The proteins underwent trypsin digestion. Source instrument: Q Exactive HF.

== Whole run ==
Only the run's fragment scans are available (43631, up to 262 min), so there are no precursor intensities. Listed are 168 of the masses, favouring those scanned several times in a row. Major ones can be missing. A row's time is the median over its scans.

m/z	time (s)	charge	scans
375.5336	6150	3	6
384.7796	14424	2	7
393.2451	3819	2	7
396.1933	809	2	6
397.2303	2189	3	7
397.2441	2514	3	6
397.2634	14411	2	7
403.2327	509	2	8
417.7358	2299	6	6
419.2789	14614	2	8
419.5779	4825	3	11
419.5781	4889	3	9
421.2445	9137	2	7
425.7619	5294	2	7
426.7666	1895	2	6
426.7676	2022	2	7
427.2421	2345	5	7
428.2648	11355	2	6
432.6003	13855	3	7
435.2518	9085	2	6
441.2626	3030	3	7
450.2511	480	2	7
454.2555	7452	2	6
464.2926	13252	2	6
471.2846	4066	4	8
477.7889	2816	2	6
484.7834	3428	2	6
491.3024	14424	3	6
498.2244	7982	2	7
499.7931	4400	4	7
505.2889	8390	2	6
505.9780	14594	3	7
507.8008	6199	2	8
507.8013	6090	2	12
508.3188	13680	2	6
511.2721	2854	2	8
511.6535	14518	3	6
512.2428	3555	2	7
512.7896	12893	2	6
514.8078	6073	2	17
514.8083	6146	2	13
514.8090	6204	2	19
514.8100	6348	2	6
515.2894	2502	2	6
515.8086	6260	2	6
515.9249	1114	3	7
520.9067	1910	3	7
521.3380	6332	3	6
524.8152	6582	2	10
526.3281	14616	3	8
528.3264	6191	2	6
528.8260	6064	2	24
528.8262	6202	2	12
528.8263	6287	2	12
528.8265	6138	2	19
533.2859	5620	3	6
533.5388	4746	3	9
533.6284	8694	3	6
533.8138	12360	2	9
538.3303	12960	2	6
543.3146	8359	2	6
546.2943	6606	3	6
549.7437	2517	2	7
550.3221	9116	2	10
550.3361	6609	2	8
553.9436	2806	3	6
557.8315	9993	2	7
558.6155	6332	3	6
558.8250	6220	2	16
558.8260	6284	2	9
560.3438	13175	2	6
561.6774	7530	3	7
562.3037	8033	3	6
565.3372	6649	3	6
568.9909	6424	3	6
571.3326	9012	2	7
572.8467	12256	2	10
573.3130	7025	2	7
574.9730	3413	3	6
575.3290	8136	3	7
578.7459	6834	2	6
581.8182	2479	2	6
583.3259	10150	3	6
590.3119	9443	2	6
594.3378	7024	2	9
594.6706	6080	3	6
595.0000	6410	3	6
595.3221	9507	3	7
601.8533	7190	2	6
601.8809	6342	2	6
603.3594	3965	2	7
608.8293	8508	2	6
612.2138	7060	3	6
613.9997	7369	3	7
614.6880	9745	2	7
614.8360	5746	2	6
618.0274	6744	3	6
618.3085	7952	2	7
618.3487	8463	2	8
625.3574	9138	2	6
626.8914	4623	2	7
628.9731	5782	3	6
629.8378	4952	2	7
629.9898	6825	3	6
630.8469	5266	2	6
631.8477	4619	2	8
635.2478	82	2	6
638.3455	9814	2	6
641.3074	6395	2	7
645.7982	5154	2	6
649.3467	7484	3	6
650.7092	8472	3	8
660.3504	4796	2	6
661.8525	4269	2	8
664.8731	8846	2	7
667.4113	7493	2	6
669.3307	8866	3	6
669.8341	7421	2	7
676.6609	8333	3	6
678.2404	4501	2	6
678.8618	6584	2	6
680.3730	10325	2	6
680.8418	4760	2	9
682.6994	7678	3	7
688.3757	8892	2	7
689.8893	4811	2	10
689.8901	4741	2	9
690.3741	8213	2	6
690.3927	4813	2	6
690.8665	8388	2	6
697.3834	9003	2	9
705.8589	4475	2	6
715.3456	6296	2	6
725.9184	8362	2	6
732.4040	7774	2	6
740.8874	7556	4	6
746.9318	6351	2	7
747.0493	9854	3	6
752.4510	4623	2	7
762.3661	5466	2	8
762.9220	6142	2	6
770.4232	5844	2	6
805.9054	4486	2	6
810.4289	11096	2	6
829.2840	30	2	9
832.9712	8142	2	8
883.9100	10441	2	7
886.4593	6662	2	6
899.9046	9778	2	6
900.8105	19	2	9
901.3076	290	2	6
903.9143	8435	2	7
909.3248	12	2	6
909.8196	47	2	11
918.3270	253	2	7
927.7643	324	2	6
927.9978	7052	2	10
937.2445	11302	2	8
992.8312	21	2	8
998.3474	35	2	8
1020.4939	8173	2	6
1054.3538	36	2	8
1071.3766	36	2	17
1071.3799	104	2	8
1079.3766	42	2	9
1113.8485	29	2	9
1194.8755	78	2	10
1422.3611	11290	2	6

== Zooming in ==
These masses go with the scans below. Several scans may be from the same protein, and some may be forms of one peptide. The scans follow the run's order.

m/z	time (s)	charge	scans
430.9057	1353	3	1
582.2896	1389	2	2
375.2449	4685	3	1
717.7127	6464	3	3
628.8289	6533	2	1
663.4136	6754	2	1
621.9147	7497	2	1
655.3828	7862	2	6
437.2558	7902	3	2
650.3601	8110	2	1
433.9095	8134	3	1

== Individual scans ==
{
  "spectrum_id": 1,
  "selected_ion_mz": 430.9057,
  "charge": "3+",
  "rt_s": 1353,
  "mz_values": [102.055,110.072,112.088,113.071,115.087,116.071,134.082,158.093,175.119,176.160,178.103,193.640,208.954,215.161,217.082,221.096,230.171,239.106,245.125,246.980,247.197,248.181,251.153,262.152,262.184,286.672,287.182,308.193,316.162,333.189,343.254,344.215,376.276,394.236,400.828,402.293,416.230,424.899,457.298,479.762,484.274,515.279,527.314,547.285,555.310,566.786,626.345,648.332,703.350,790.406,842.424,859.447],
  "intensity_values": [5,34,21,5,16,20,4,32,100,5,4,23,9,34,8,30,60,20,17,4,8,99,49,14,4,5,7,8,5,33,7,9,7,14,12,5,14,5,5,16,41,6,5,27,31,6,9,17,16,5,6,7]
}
First choice: (+229.16)-RDAATDVASR (0.99)
Peaks accounted for:
| m/z | ion |
|---|---|
| 112.088 | imm R-NH3 |
| 158.093 | y1-NH3 |
| 175.119 | y1 |
| 193.640 | b1^2 |
| 217.082 | internal-TD |
| 230.171 | intact tag |
| 245.125 | y2-NH3 |
| 251.153 | b2^2 |
| 262.152 | y2 |
| 286.672 | b3^2 |
| 316.162 | y3-NH3 |
| 333.189 | y3 |
| 424.899 | precursor-H2O^3 |
| 479.762 | b7^2 |
| 484.274 | b2-NH3 |
| 515.279 | b8^2 |
| 547.285 | y5 |
| 555.310 | b3-NH3 |
| 626.345 | b4-NH3 |
| 648.332 | y6 |
| 790.406 | y8 |
| 842.424 | b6-NH3 |
| 859.447 | b6 |

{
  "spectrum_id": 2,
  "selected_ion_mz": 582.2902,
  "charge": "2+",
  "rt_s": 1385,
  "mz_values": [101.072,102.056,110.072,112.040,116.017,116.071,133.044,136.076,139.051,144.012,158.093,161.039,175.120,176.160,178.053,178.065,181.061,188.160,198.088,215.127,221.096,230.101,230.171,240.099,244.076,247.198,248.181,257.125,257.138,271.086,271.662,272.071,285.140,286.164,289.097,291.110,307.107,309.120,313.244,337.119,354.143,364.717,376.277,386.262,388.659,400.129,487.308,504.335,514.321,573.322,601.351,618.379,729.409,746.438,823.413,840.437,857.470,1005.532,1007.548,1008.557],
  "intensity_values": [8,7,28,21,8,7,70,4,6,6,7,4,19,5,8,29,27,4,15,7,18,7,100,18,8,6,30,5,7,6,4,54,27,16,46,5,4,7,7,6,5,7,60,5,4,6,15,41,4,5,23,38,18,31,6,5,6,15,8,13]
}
First choice: (+42.01)-SC(+57.02)QQNQK(+229.16) (0.98)
Peaks accounted for:
| m/z | ion |
|---|---|
| 101.072 | imm Q |
| 102.056 | a1 |
| 133.044 | imm C(cam) |
| 230.171 | intact tag |
| 272.071 | b2-H2O |
| 376.277 | y1 |
| 400.129 | b3-H2O |
| 487.308 | y2-NH3 |
| 504.335 | y2 |
| 601.351 | y3-NH3 |
| 618.379 | y3 |
| 729.409 | y4-NH3 |
| 746.438 | y4 |
| 857.470 | y5-NH3 |

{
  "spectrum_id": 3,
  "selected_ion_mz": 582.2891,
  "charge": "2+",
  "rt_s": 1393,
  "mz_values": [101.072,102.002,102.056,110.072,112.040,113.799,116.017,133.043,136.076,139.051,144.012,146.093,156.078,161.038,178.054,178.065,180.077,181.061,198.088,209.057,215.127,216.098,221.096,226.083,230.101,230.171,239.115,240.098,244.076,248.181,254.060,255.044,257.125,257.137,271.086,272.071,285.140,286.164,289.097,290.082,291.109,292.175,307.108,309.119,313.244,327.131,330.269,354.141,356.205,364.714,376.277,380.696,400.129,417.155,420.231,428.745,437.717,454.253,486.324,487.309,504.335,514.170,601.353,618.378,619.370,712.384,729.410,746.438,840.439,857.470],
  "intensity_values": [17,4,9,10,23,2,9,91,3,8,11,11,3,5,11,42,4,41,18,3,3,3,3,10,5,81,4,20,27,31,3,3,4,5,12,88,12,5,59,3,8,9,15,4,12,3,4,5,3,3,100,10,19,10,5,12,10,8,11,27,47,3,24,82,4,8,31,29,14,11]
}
The same precursor as scan 2 and at about the same time. Shared peaks include that scan's y1, y2, y3 and y4.
First choice: (+42.01)-SC(+57.02)QQNQK(+229.16) (0.99)
Peaks accounted for:
| m/z | ion |
|---|---|
| 101.072 | imm Q |
| 102.056 | a1 |
| 133.043 | imm C(cam) |
| 230.171 | intact tag |
| 272.071 | b2-H2O |
| 290.082 | b2 |
| 376.277 | y1 |
| 400.129 | b3-H2O |
| 417.155 | internal-C(+57.02)QQ |
| 486.324 | y2-H2O |
| 487.309 | y2-NH3 |
| 504.335 | y2 |
| 601.353 | y3-NH3 |
| 618.378 | y3 |
| 729.410 | y4-NH3 |
| 746.438 | y4 |
| 857.470 | y5-NH3 |

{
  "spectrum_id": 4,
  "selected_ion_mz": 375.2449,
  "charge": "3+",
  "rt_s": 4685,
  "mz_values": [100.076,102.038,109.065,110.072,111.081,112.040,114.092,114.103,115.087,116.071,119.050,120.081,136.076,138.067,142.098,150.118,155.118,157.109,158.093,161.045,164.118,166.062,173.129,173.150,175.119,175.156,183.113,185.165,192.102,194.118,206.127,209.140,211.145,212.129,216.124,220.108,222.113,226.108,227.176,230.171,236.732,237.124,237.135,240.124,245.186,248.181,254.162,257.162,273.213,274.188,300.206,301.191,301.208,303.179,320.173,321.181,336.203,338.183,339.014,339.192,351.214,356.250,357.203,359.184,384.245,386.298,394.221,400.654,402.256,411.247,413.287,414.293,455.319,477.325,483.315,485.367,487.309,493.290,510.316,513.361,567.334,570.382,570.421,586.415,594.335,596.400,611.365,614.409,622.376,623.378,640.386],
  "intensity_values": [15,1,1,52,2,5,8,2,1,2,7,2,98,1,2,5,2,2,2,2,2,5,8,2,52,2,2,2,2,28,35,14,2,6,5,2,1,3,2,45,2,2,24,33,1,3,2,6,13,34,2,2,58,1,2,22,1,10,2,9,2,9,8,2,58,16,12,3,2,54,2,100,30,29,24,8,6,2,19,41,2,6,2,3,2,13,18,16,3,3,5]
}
First choice: (+229.16)-ALVTVHVR (0.99)
Peaks accounted for:
| m/z | ion |
|---|---|
| 110.072 | imm H |
| 157.109 | y1-H2O |
| 158.093 | y1-NH3 |
| 175.119 | y1 |
| 206.127 | y3^2 |
| 209.140 | internal-VH-CO |
| 230.171 | intact tag |
| 237.135 | internal-VH |
| 257.162 | y2-NH3 |
| 273.213 | a1 |
| 274.188 | y2 |
| 301.208 | b1 |
| 320.173 | internal-TVH-H2O |
| 336.203 | internal-VHV |
| 338.183 | internal-TVH |
| 386.298 | a2 |
| 394.221 | y3-NH3 |
| 411.247 | y3 |
| 414.293 | b2 |
| 485.367 | a3 |
| 493.290 | y4-NH3 |
| 510.316 | y4 |
| 513.361 | b3 |
| 586.415 | a4 |
| 594.335 | y5-NH3 |
| 596.400 | b4-H2O |
| 611.365 | y5 |
| 614.409 | b4 |

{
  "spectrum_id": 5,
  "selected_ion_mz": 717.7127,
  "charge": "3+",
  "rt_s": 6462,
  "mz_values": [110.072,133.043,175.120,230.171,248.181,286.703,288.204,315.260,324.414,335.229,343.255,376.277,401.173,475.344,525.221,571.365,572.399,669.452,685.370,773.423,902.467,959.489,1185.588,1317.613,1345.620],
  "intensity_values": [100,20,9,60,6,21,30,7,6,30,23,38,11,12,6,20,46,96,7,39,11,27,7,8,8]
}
First choice: (+229.16)-IIDSDEGPEC(+57.02)HPPVK(+229.16) (0.99)
Peaks accounted for:
| m/z | ion |
|---|---|
| 110.072 | imm H |
| 133.043 | imm C(cam) |
| 230.171 | intact tag |
| 286.703 | y3^2 |
| 315.260 | a1 |
| 335.229 | y4^2 |
| 343.255 | b1 |
| 376.277 | y1 |
| 475.344 | y2 |
| 571.365 | b3 |
| 572.399 | y3 |
| 669.452 | y4 |
| 773.423 | b5 |
| 902.467 | b6 |
| 959.489 | b7 |
| 1185.588 | b9 |
| 1345.620 | b10 |

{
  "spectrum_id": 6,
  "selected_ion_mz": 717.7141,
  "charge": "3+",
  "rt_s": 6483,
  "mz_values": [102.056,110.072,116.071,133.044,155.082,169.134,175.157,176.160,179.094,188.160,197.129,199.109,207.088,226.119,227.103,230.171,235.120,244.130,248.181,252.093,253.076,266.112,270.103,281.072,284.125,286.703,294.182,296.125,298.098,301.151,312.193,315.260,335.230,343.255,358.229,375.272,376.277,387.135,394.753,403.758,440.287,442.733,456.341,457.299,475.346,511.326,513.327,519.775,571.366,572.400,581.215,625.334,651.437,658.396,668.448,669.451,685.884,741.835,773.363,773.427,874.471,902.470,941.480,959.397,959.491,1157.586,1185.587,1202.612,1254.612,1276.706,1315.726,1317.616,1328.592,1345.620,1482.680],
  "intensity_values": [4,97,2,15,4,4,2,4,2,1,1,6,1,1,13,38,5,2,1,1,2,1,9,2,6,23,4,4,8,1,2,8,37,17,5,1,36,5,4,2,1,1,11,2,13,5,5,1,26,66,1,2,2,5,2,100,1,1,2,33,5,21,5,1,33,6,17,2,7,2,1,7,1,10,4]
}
Same precursor as scan 5 and at about the same time. Shared peaks include scan 5's b9, b10, y1, y2, y3, y3^2, y4 and y4^2.
First choice: (+229.16)-IIDSDEGPEC(+57.02)HPPVK(+229.16) (0.99)
Peaks accounted for:
| m/z | ion |
|---|---|
| 102.056 | imm E |
| 110.072 | imm H |
| 133.044 | imm C(cam) |
| 155.082 | internal-GP |
| 169.134 | internal-PV-CO |
| 197.129 | internal-PV |
| 199.109 | internal-PE-CO |
| 227.103 | internal-PE |
| 230.171 | intact tag |
| 235.120 | internal-HP |
| 266.112 | internal-EGP-H2O |
| 270.103 | internal-C(+57.02)H-CO |
| 284.125 | internal-EGP |
| 286.703 | y3^2 |
| 294.182 | internal-PPV |
| 298.098 | internal-C(+57.02)H |
| 315.260 | a1 |
| 335.230 | y4^2 |
| 343.255 | b1 |
| 376.277 | y1 |
| 387.135 | internal-PEC(+57.02) |
| 403.758 | y5^2 |
| 456.341 | b2 |
| 475.346 | y2 |
| 571.366 | b3 |
| 572.400 | y3 |
| 625.334 | y9^2 |
| 651.437 | y4-H2O |
| 658.396 | b4 |
| 669.451 | y4 |
| 741.835 | b11^2 |
| 773.427 | b5 |
| 874.471 | a6 |
| 902.470 | b6 |
| 941.480 | b7-H2O |
| 959.491 | b7 |
| 1157.586 | a9 |
| 1185.587 | b9 |
| 1317.616 | a10 |
| 1345.620 | b10 |
| 1482.680 | b11 |

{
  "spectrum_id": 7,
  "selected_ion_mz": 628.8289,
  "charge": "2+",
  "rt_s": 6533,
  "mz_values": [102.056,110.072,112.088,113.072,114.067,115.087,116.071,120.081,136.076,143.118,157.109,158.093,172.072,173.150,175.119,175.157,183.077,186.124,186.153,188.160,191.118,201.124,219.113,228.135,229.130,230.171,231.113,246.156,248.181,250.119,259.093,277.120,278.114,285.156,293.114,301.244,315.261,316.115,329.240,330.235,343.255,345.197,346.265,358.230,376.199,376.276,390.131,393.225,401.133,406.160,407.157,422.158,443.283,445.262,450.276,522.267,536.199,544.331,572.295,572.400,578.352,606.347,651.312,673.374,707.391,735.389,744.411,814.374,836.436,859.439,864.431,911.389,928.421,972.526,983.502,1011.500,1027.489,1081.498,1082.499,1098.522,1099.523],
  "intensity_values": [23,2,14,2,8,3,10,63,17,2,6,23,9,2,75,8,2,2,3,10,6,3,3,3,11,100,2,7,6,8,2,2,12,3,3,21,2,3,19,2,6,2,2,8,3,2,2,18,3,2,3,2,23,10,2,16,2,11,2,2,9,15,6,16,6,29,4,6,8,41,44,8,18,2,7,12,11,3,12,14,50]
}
First choice: (+229.16)-VNYEEFAR (0.99)
Peaks accounted for:
| m/z | ion |
|---|---|
| 102.056 | imm E |
| 112.088 | imm R-NH3 |
| 120.081 | imm F |
| 136.076 | imm Y |
| 157.109 | y1-H2O |
| 158.093 | y1-NH3 |
| 175.119 | y1 |
| 191.118 | internal-FA-CO |
| 219.113 | internal-FA |
| 229.130 | y2-NH3 |
| 230.171 | intact tag |
| 246.156 | y2 |
| 250.119 | internal-NY-CO |
| 259.093 | internal-EE |
| 277.120 | internal-EF |
| 278.114 | internal-NY |
| 293.114 | internal-YE |
| 301.244 | a1 |
| 329.240 | b1 |
| 376.199 | y3-NH3 |
| 393.225 | y3 |
| 406.160 | internal-EEF |
| 407.157 | internal-NYE |
| 422.158 | internal-YEE |
| 443.283 | b2 |
| 522.267 | y4 |
| 536.199 | internal-NYEE |
| 578.352 | a3 |
| 606.347 | b3 |
| 651.312 | y5 |
| 707.391 | a4 |
| 735.389 | b4 |
| 814.374 | y6 |
| 836.436 | a5 |
| 864.431 | b5 |
| 911.389 | y7-NH3 |
| 928.421 | y7 |
| 983.502 | a6 |
| 1011.500 | b6 |

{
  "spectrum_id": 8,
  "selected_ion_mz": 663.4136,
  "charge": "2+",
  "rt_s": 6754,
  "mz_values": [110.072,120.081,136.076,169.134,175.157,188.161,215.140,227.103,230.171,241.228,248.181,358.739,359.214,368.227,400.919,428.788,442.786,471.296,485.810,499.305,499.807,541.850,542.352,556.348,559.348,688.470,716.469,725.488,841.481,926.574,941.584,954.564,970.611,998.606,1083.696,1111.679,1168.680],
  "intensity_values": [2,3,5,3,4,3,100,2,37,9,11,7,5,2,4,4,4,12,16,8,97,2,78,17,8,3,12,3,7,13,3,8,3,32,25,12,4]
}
First choice: (+229.16)-EK(+229.16)PAGGIPV (0.99)
Peaks accounted for:
| m/z | ion |
|---|---|
| 215.140 | y2 |
| 230.171 | intact tag |
| 359.214 | b1 |
| 442.786 | b4^2 |
| 471.296 | b5^2 |
| 499.807 | b6^2 |
| 556.348 | b7^2 |
| 716.469 | b2 |
| 941.584 | b5 |
| 970.611 | a6 |
| 998.606 | b6 |

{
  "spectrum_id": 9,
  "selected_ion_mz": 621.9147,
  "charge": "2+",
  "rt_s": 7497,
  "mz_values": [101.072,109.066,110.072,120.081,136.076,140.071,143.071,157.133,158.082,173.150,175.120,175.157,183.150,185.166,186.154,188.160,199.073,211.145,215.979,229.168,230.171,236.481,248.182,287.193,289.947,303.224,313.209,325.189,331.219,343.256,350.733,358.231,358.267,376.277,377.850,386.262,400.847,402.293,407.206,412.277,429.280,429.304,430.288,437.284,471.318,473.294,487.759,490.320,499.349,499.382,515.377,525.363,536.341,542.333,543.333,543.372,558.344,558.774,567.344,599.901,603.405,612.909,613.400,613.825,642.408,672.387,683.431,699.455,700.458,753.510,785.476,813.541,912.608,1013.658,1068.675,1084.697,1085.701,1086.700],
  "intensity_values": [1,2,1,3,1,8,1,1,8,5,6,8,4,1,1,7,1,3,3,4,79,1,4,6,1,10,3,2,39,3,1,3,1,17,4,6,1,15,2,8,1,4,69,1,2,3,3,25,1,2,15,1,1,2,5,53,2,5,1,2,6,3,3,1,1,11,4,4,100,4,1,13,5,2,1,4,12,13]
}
First choice: (+229.16)-TVIPINK(+229.16) (0.98)
Peaks accounted for:
| m/z | ion |
|---|---|
| 183.150 | internal-IP-CO |
| 211.145 | internal-IP |
| 230.171 | intact tag |
| 303.224 | a1 |
| 325.189 | internal-PIN |
| 331.219 | b1 |
| 350.733 | y4^2 |
| 358.267 | y1-H2O |
| 376.277 | y1 |
| 402.293 | a2 |
| 412.277 | b2-H2O |
| 430.288 | b2 |
| 473.294 | y2-NH3 |
| 490.320 | y2 |
| 515.377 | a3 |
| 525.363 | b3-H2O |
| 543.372 | b3 |
| 603.405 | y3 |
| 612.909 | precursor-H2O^2 |
| 613.400 | precursor-NH3^2 |
| 683.431 | y4-NH3 |
| 700.458 | y4 |
| 753.510 | b5 |
| 813.541 | y5 |
| 912.608 | y6 |

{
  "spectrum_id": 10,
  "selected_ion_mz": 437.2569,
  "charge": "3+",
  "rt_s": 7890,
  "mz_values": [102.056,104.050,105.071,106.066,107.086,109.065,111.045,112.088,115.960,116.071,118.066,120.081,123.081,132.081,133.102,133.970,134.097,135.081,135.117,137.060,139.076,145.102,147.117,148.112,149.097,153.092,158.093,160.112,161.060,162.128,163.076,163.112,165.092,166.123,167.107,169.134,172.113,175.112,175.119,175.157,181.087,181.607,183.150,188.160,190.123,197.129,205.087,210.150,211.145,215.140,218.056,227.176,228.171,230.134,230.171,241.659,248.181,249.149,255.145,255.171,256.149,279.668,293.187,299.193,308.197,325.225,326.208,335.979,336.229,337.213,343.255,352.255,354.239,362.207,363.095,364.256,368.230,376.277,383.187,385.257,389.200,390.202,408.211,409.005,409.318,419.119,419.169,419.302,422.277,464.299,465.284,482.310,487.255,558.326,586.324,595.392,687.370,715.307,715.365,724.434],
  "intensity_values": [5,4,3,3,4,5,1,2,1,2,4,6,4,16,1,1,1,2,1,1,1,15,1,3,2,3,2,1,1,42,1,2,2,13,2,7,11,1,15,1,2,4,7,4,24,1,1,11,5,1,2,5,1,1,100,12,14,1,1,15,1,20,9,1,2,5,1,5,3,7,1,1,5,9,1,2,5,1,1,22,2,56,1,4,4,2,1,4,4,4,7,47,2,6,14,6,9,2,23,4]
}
First choice: (+229.16)-C(+57.02)PVEIPPIR (0.99)
Peaks accounted for:
| m/z | ion |
|---|---|
| 102.056 | imm E |
| 112.088 | imm R-NH3 |
| 158.093 | y1-NH3 |
| 175.119 | y1 |
| 230.171 | intact tag |
| 241.659 | y4^2 |
| 308.197 | internal-IPP |
| 362.207 | a1 |
| 368.230 | y3-NH3 |
| 385.257 | y3 |
| 390.202 | b1 |
| 464.299 | y4-H2O |
| 465.284 | y4-NH3 |
| 482.310 | y4 |
| 487.255 | b2 |
| 558.326 | a3 |
| 586.324 | b3 |
| 595.392 | y5 |
| 687.370 | a4 |
| 715.365 | b4 |
| 724.434 | y6 |

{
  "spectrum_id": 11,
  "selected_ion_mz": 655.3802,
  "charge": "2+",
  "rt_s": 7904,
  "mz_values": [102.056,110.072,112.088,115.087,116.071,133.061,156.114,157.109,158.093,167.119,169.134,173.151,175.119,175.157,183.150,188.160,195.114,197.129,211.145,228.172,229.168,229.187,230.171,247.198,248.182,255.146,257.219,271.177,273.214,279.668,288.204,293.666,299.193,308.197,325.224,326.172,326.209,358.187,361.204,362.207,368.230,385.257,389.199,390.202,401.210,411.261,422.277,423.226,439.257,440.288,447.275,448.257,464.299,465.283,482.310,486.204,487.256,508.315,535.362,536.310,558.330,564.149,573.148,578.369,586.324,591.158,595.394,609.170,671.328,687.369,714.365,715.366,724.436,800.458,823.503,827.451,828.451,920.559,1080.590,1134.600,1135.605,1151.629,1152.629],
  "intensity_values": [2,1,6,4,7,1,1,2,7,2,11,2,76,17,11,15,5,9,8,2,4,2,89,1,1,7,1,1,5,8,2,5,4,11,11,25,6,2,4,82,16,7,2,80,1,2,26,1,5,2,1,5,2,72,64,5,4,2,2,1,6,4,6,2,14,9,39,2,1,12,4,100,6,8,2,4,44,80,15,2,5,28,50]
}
The same neutral mass as scan 10, in a different charge state and at about the same time. Recurring here: scan 10's b2, b3, b4, y1, y3, y4, y5 and y6.
First choice: (+229.16)-C(+57.02)PVEIPPIR (0.99)
Peaks accounted for:
| m/z | ion |
|---|---|
| 102.056 | imm E |
| 112.088 | imm R-NH3 |
| 157.109 | y1-H2O |
| 158.093 | y1-NH3 |
| 167.119 | internal-PP-CO |
| 169.134 | internal-PV-CO |
| 175.119 | y1 |
| 183.150 | internal-IP-CO |
| 195.114 | internal-PP |
| 197.129 | internal-PV |
| 211.145 | internal-IP |
| 230.171 | intact tag |
| 271.177 | y2-NH3 |
| 288.204 | y2 |
| 308.197 | internal-IPP |
| 326.172 | internal-PVE |
| 362.207 | a1 |
| 368.230 | y3-NH3 |
| 385.257 | y3 |
| 390.202 | b1 |
| 439.257 | internal-PVEI |
| 464.299 | y4-H2O |
| 465.283 | y4-NH3 |
| 482.310 | y4 |
| 487.256 | b2 |
| 536.310 | internal-PVEIP |
| 558.330 | a3 |
| 578.369 | y5-NH3 |
| 586.324 | b3 |
| 595.394 | y5 |
| 687.369 | a4 |
| 715.366 | b4 |
| 724.436 | y6 |
| 800.458 | a5 |
| 823.503 | y7 |
| 828.451 | b5 |
| 920.559 | y8 |

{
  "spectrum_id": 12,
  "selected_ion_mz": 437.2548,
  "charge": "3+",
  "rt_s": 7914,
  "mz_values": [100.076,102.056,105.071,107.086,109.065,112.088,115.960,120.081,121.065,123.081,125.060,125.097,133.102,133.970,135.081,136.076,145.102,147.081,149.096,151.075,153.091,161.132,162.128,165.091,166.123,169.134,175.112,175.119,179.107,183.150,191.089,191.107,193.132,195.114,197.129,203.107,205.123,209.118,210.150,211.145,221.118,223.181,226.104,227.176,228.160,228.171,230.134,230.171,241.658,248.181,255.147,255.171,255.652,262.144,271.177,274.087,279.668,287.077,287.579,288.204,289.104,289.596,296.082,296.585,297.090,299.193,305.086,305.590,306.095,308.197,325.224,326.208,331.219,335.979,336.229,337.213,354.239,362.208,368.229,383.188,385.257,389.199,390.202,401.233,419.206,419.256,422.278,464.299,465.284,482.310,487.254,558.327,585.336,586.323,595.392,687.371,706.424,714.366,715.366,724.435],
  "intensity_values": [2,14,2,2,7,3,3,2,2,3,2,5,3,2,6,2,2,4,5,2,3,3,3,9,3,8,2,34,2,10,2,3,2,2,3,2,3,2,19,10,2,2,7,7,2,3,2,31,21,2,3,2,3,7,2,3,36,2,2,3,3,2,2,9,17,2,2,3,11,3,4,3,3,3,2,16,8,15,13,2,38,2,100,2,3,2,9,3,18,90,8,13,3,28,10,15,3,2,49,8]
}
Same neutral mass as scan 11, in a different charge state and at about the same time. Recurring here: scan 11's b3, b4, y1, y2, y3, y4, y5 and y6.
First choice: (+229.16)-C(+57.02)PVEIPPIR (0.99)
Peaks accounted for:
| m/z | ion |
|---|---|
| 102.056 | imm E |
| 112.088 | imm R-NH3 |
| 169.134 | internal-PV-CO |
| 175.119 | y1 |
| 183.150 | internal-IP-CO |
| 193.132 | y3^2 |
| 195.114 | internal-PP |
| 197.129 | internal-PV |
| 211.145 | internal-IP |
| 230.171 | intact tag |
| 241.658 | y4^2 |
| 271.177 | y2-NH3 |
| 288.204 | y2 |
| 308.197 | internal-IPP |
| 362.208 | a1 |
| 368.229 | y3-NH3 |
| 385.257 | y3 |
| 390.202 | b1 |
| 464.299 | y4-H2O |
| 465.284 | y4-NH3 |
| 482.310 | y4 |
| 487.254 | b2 |
| 558.327 | a3 |
| 586.323 | b3 |
| 595.392 | y5 |
| 687.371 | a4 |
| 706.424 | y6-H2O |
| 715.366 | b4 |
| 724.435 | y6 |

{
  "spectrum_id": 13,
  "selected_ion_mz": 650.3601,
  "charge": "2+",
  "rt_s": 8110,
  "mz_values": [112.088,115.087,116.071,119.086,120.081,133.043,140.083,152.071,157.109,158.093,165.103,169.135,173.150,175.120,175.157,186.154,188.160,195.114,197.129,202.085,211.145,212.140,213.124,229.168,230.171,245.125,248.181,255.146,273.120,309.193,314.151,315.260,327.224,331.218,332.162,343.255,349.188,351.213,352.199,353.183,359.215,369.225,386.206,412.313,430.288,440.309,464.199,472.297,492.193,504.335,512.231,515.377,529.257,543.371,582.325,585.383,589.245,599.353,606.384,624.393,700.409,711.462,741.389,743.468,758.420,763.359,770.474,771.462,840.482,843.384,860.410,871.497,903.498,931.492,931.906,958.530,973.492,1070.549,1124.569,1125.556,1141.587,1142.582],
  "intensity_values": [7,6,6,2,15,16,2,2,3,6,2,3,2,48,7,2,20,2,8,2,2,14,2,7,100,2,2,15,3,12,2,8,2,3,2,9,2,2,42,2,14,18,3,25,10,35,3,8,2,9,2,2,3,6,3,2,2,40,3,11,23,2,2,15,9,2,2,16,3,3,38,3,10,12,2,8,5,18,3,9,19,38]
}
First choice: (+229.16)-PLPSFC(+57.02)PPR (0.99)
Peaks accounted for:
| m/z | ion |
|---|---|
| 112.088 | imm R-NH3 |
| 120.081 | imm F |
| 133.043 | imm C(cam) |
| 157.109 | y1-H2O |
| 158.093 | y1-NH3 |
| 175.120 | y1 |
| 230.171 | intact tag |
| 255.146 | y2-NH3 |
| 314.151 | internal-PSF-H2O |
| 327.224 | b1 |
| 332.162 | internal-PSF |
| 351.213 | y3-H2O |
| 352.199 | y3-NH3 |
| 369.225 | y3 |
| 412.313 | a2 |
| 440.309 | b2 |
| 492.193 | internal-PSFC(+57.02) |
| 512.231 | y4-NH3 |
| 529.257 | y4 |
| 589.245 | internal-PSFC(+57.02)P |
| 606.384 | b4-H2O |
| 624.393 | b4 |
| 743.468 | a5 |
| 763.359 | y6 |
| 771.462 | b5 |
| 843.384 | y7-NH3 |
| 860.410 | y7 |
| 903.498 | a6 |
| 931.492 | b6 |
| 973.492 | y8 |

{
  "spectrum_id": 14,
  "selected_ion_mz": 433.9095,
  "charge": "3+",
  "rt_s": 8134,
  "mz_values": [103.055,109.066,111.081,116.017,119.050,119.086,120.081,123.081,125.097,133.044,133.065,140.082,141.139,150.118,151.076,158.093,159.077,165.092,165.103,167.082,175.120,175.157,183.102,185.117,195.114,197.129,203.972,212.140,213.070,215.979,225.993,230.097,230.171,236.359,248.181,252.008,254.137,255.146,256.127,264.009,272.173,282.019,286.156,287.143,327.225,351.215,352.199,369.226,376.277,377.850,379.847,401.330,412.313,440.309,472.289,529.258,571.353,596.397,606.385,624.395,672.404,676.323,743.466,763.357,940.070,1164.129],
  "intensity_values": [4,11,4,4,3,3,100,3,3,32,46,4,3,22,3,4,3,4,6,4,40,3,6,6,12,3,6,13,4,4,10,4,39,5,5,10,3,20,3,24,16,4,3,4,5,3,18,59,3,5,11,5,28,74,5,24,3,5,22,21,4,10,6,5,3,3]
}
The same neutral mass as scan 13, at another charge and at about the same time. The peaks in common include scan 13's b1, b2, b4, y1, y3, y4 and y6.
First choice: (+229.16)-PLPSFC(+57.02)PPR (0.99)
Peaks accounted for:
| m/z | ion |
|---|---|
| 120.081 | imm F |
| 133.044 | imm C(cam) |
| 158.093 | y1-NH3 |
| 175.120 | y1 |
| 185.117 | y3^2 |
| 195.114 | internal-PP |
| 230.171 | intact tag |
| 255.146 | y2-NH3 |
| 272.173 | y2 |
| 327.225 | b1 |
| 351.215 | y3-H2O |
| 352.199 | y3-NH3 |
| 369.226 | y3 |
| 412.313 | a2 |
| 440.309 | b2 |
| 529.258 | y4 |
| 596.397 | a4 |
| 606.385 | b4-H2O |
| 624.395 | b4 |
| 676.323 | y5 |
| 763.357 | y6 |

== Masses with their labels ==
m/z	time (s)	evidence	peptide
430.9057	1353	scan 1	(+229.16)-RDAATDVASR
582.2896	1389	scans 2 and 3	(+42.01)-SC(+57.02)QQNQK(+229.16)
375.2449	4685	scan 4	(+229.16)-ALVTVHVR
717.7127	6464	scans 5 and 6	(+229.16)-IIDSDEGPEC(+57.02)HPPVK(+229.16)
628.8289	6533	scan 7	(+229.16)-VNYEEFAR
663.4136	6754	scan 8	(+229.16)-EK(+229.16)PAGGIPV
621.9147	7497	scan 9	(+229.16)-TVIPINK(+229.16)
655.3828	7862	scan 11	(+229.16)-C(+57.02)PVEIPPIR
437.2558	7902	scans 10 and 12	(+229.16)-C(+57.02)PVEIPPIR
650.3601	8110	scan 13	(+229.16)-PLPSFC(+57.02)PPR
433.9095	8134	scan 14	(+229.16)-PLPSFC(+57.02)PPR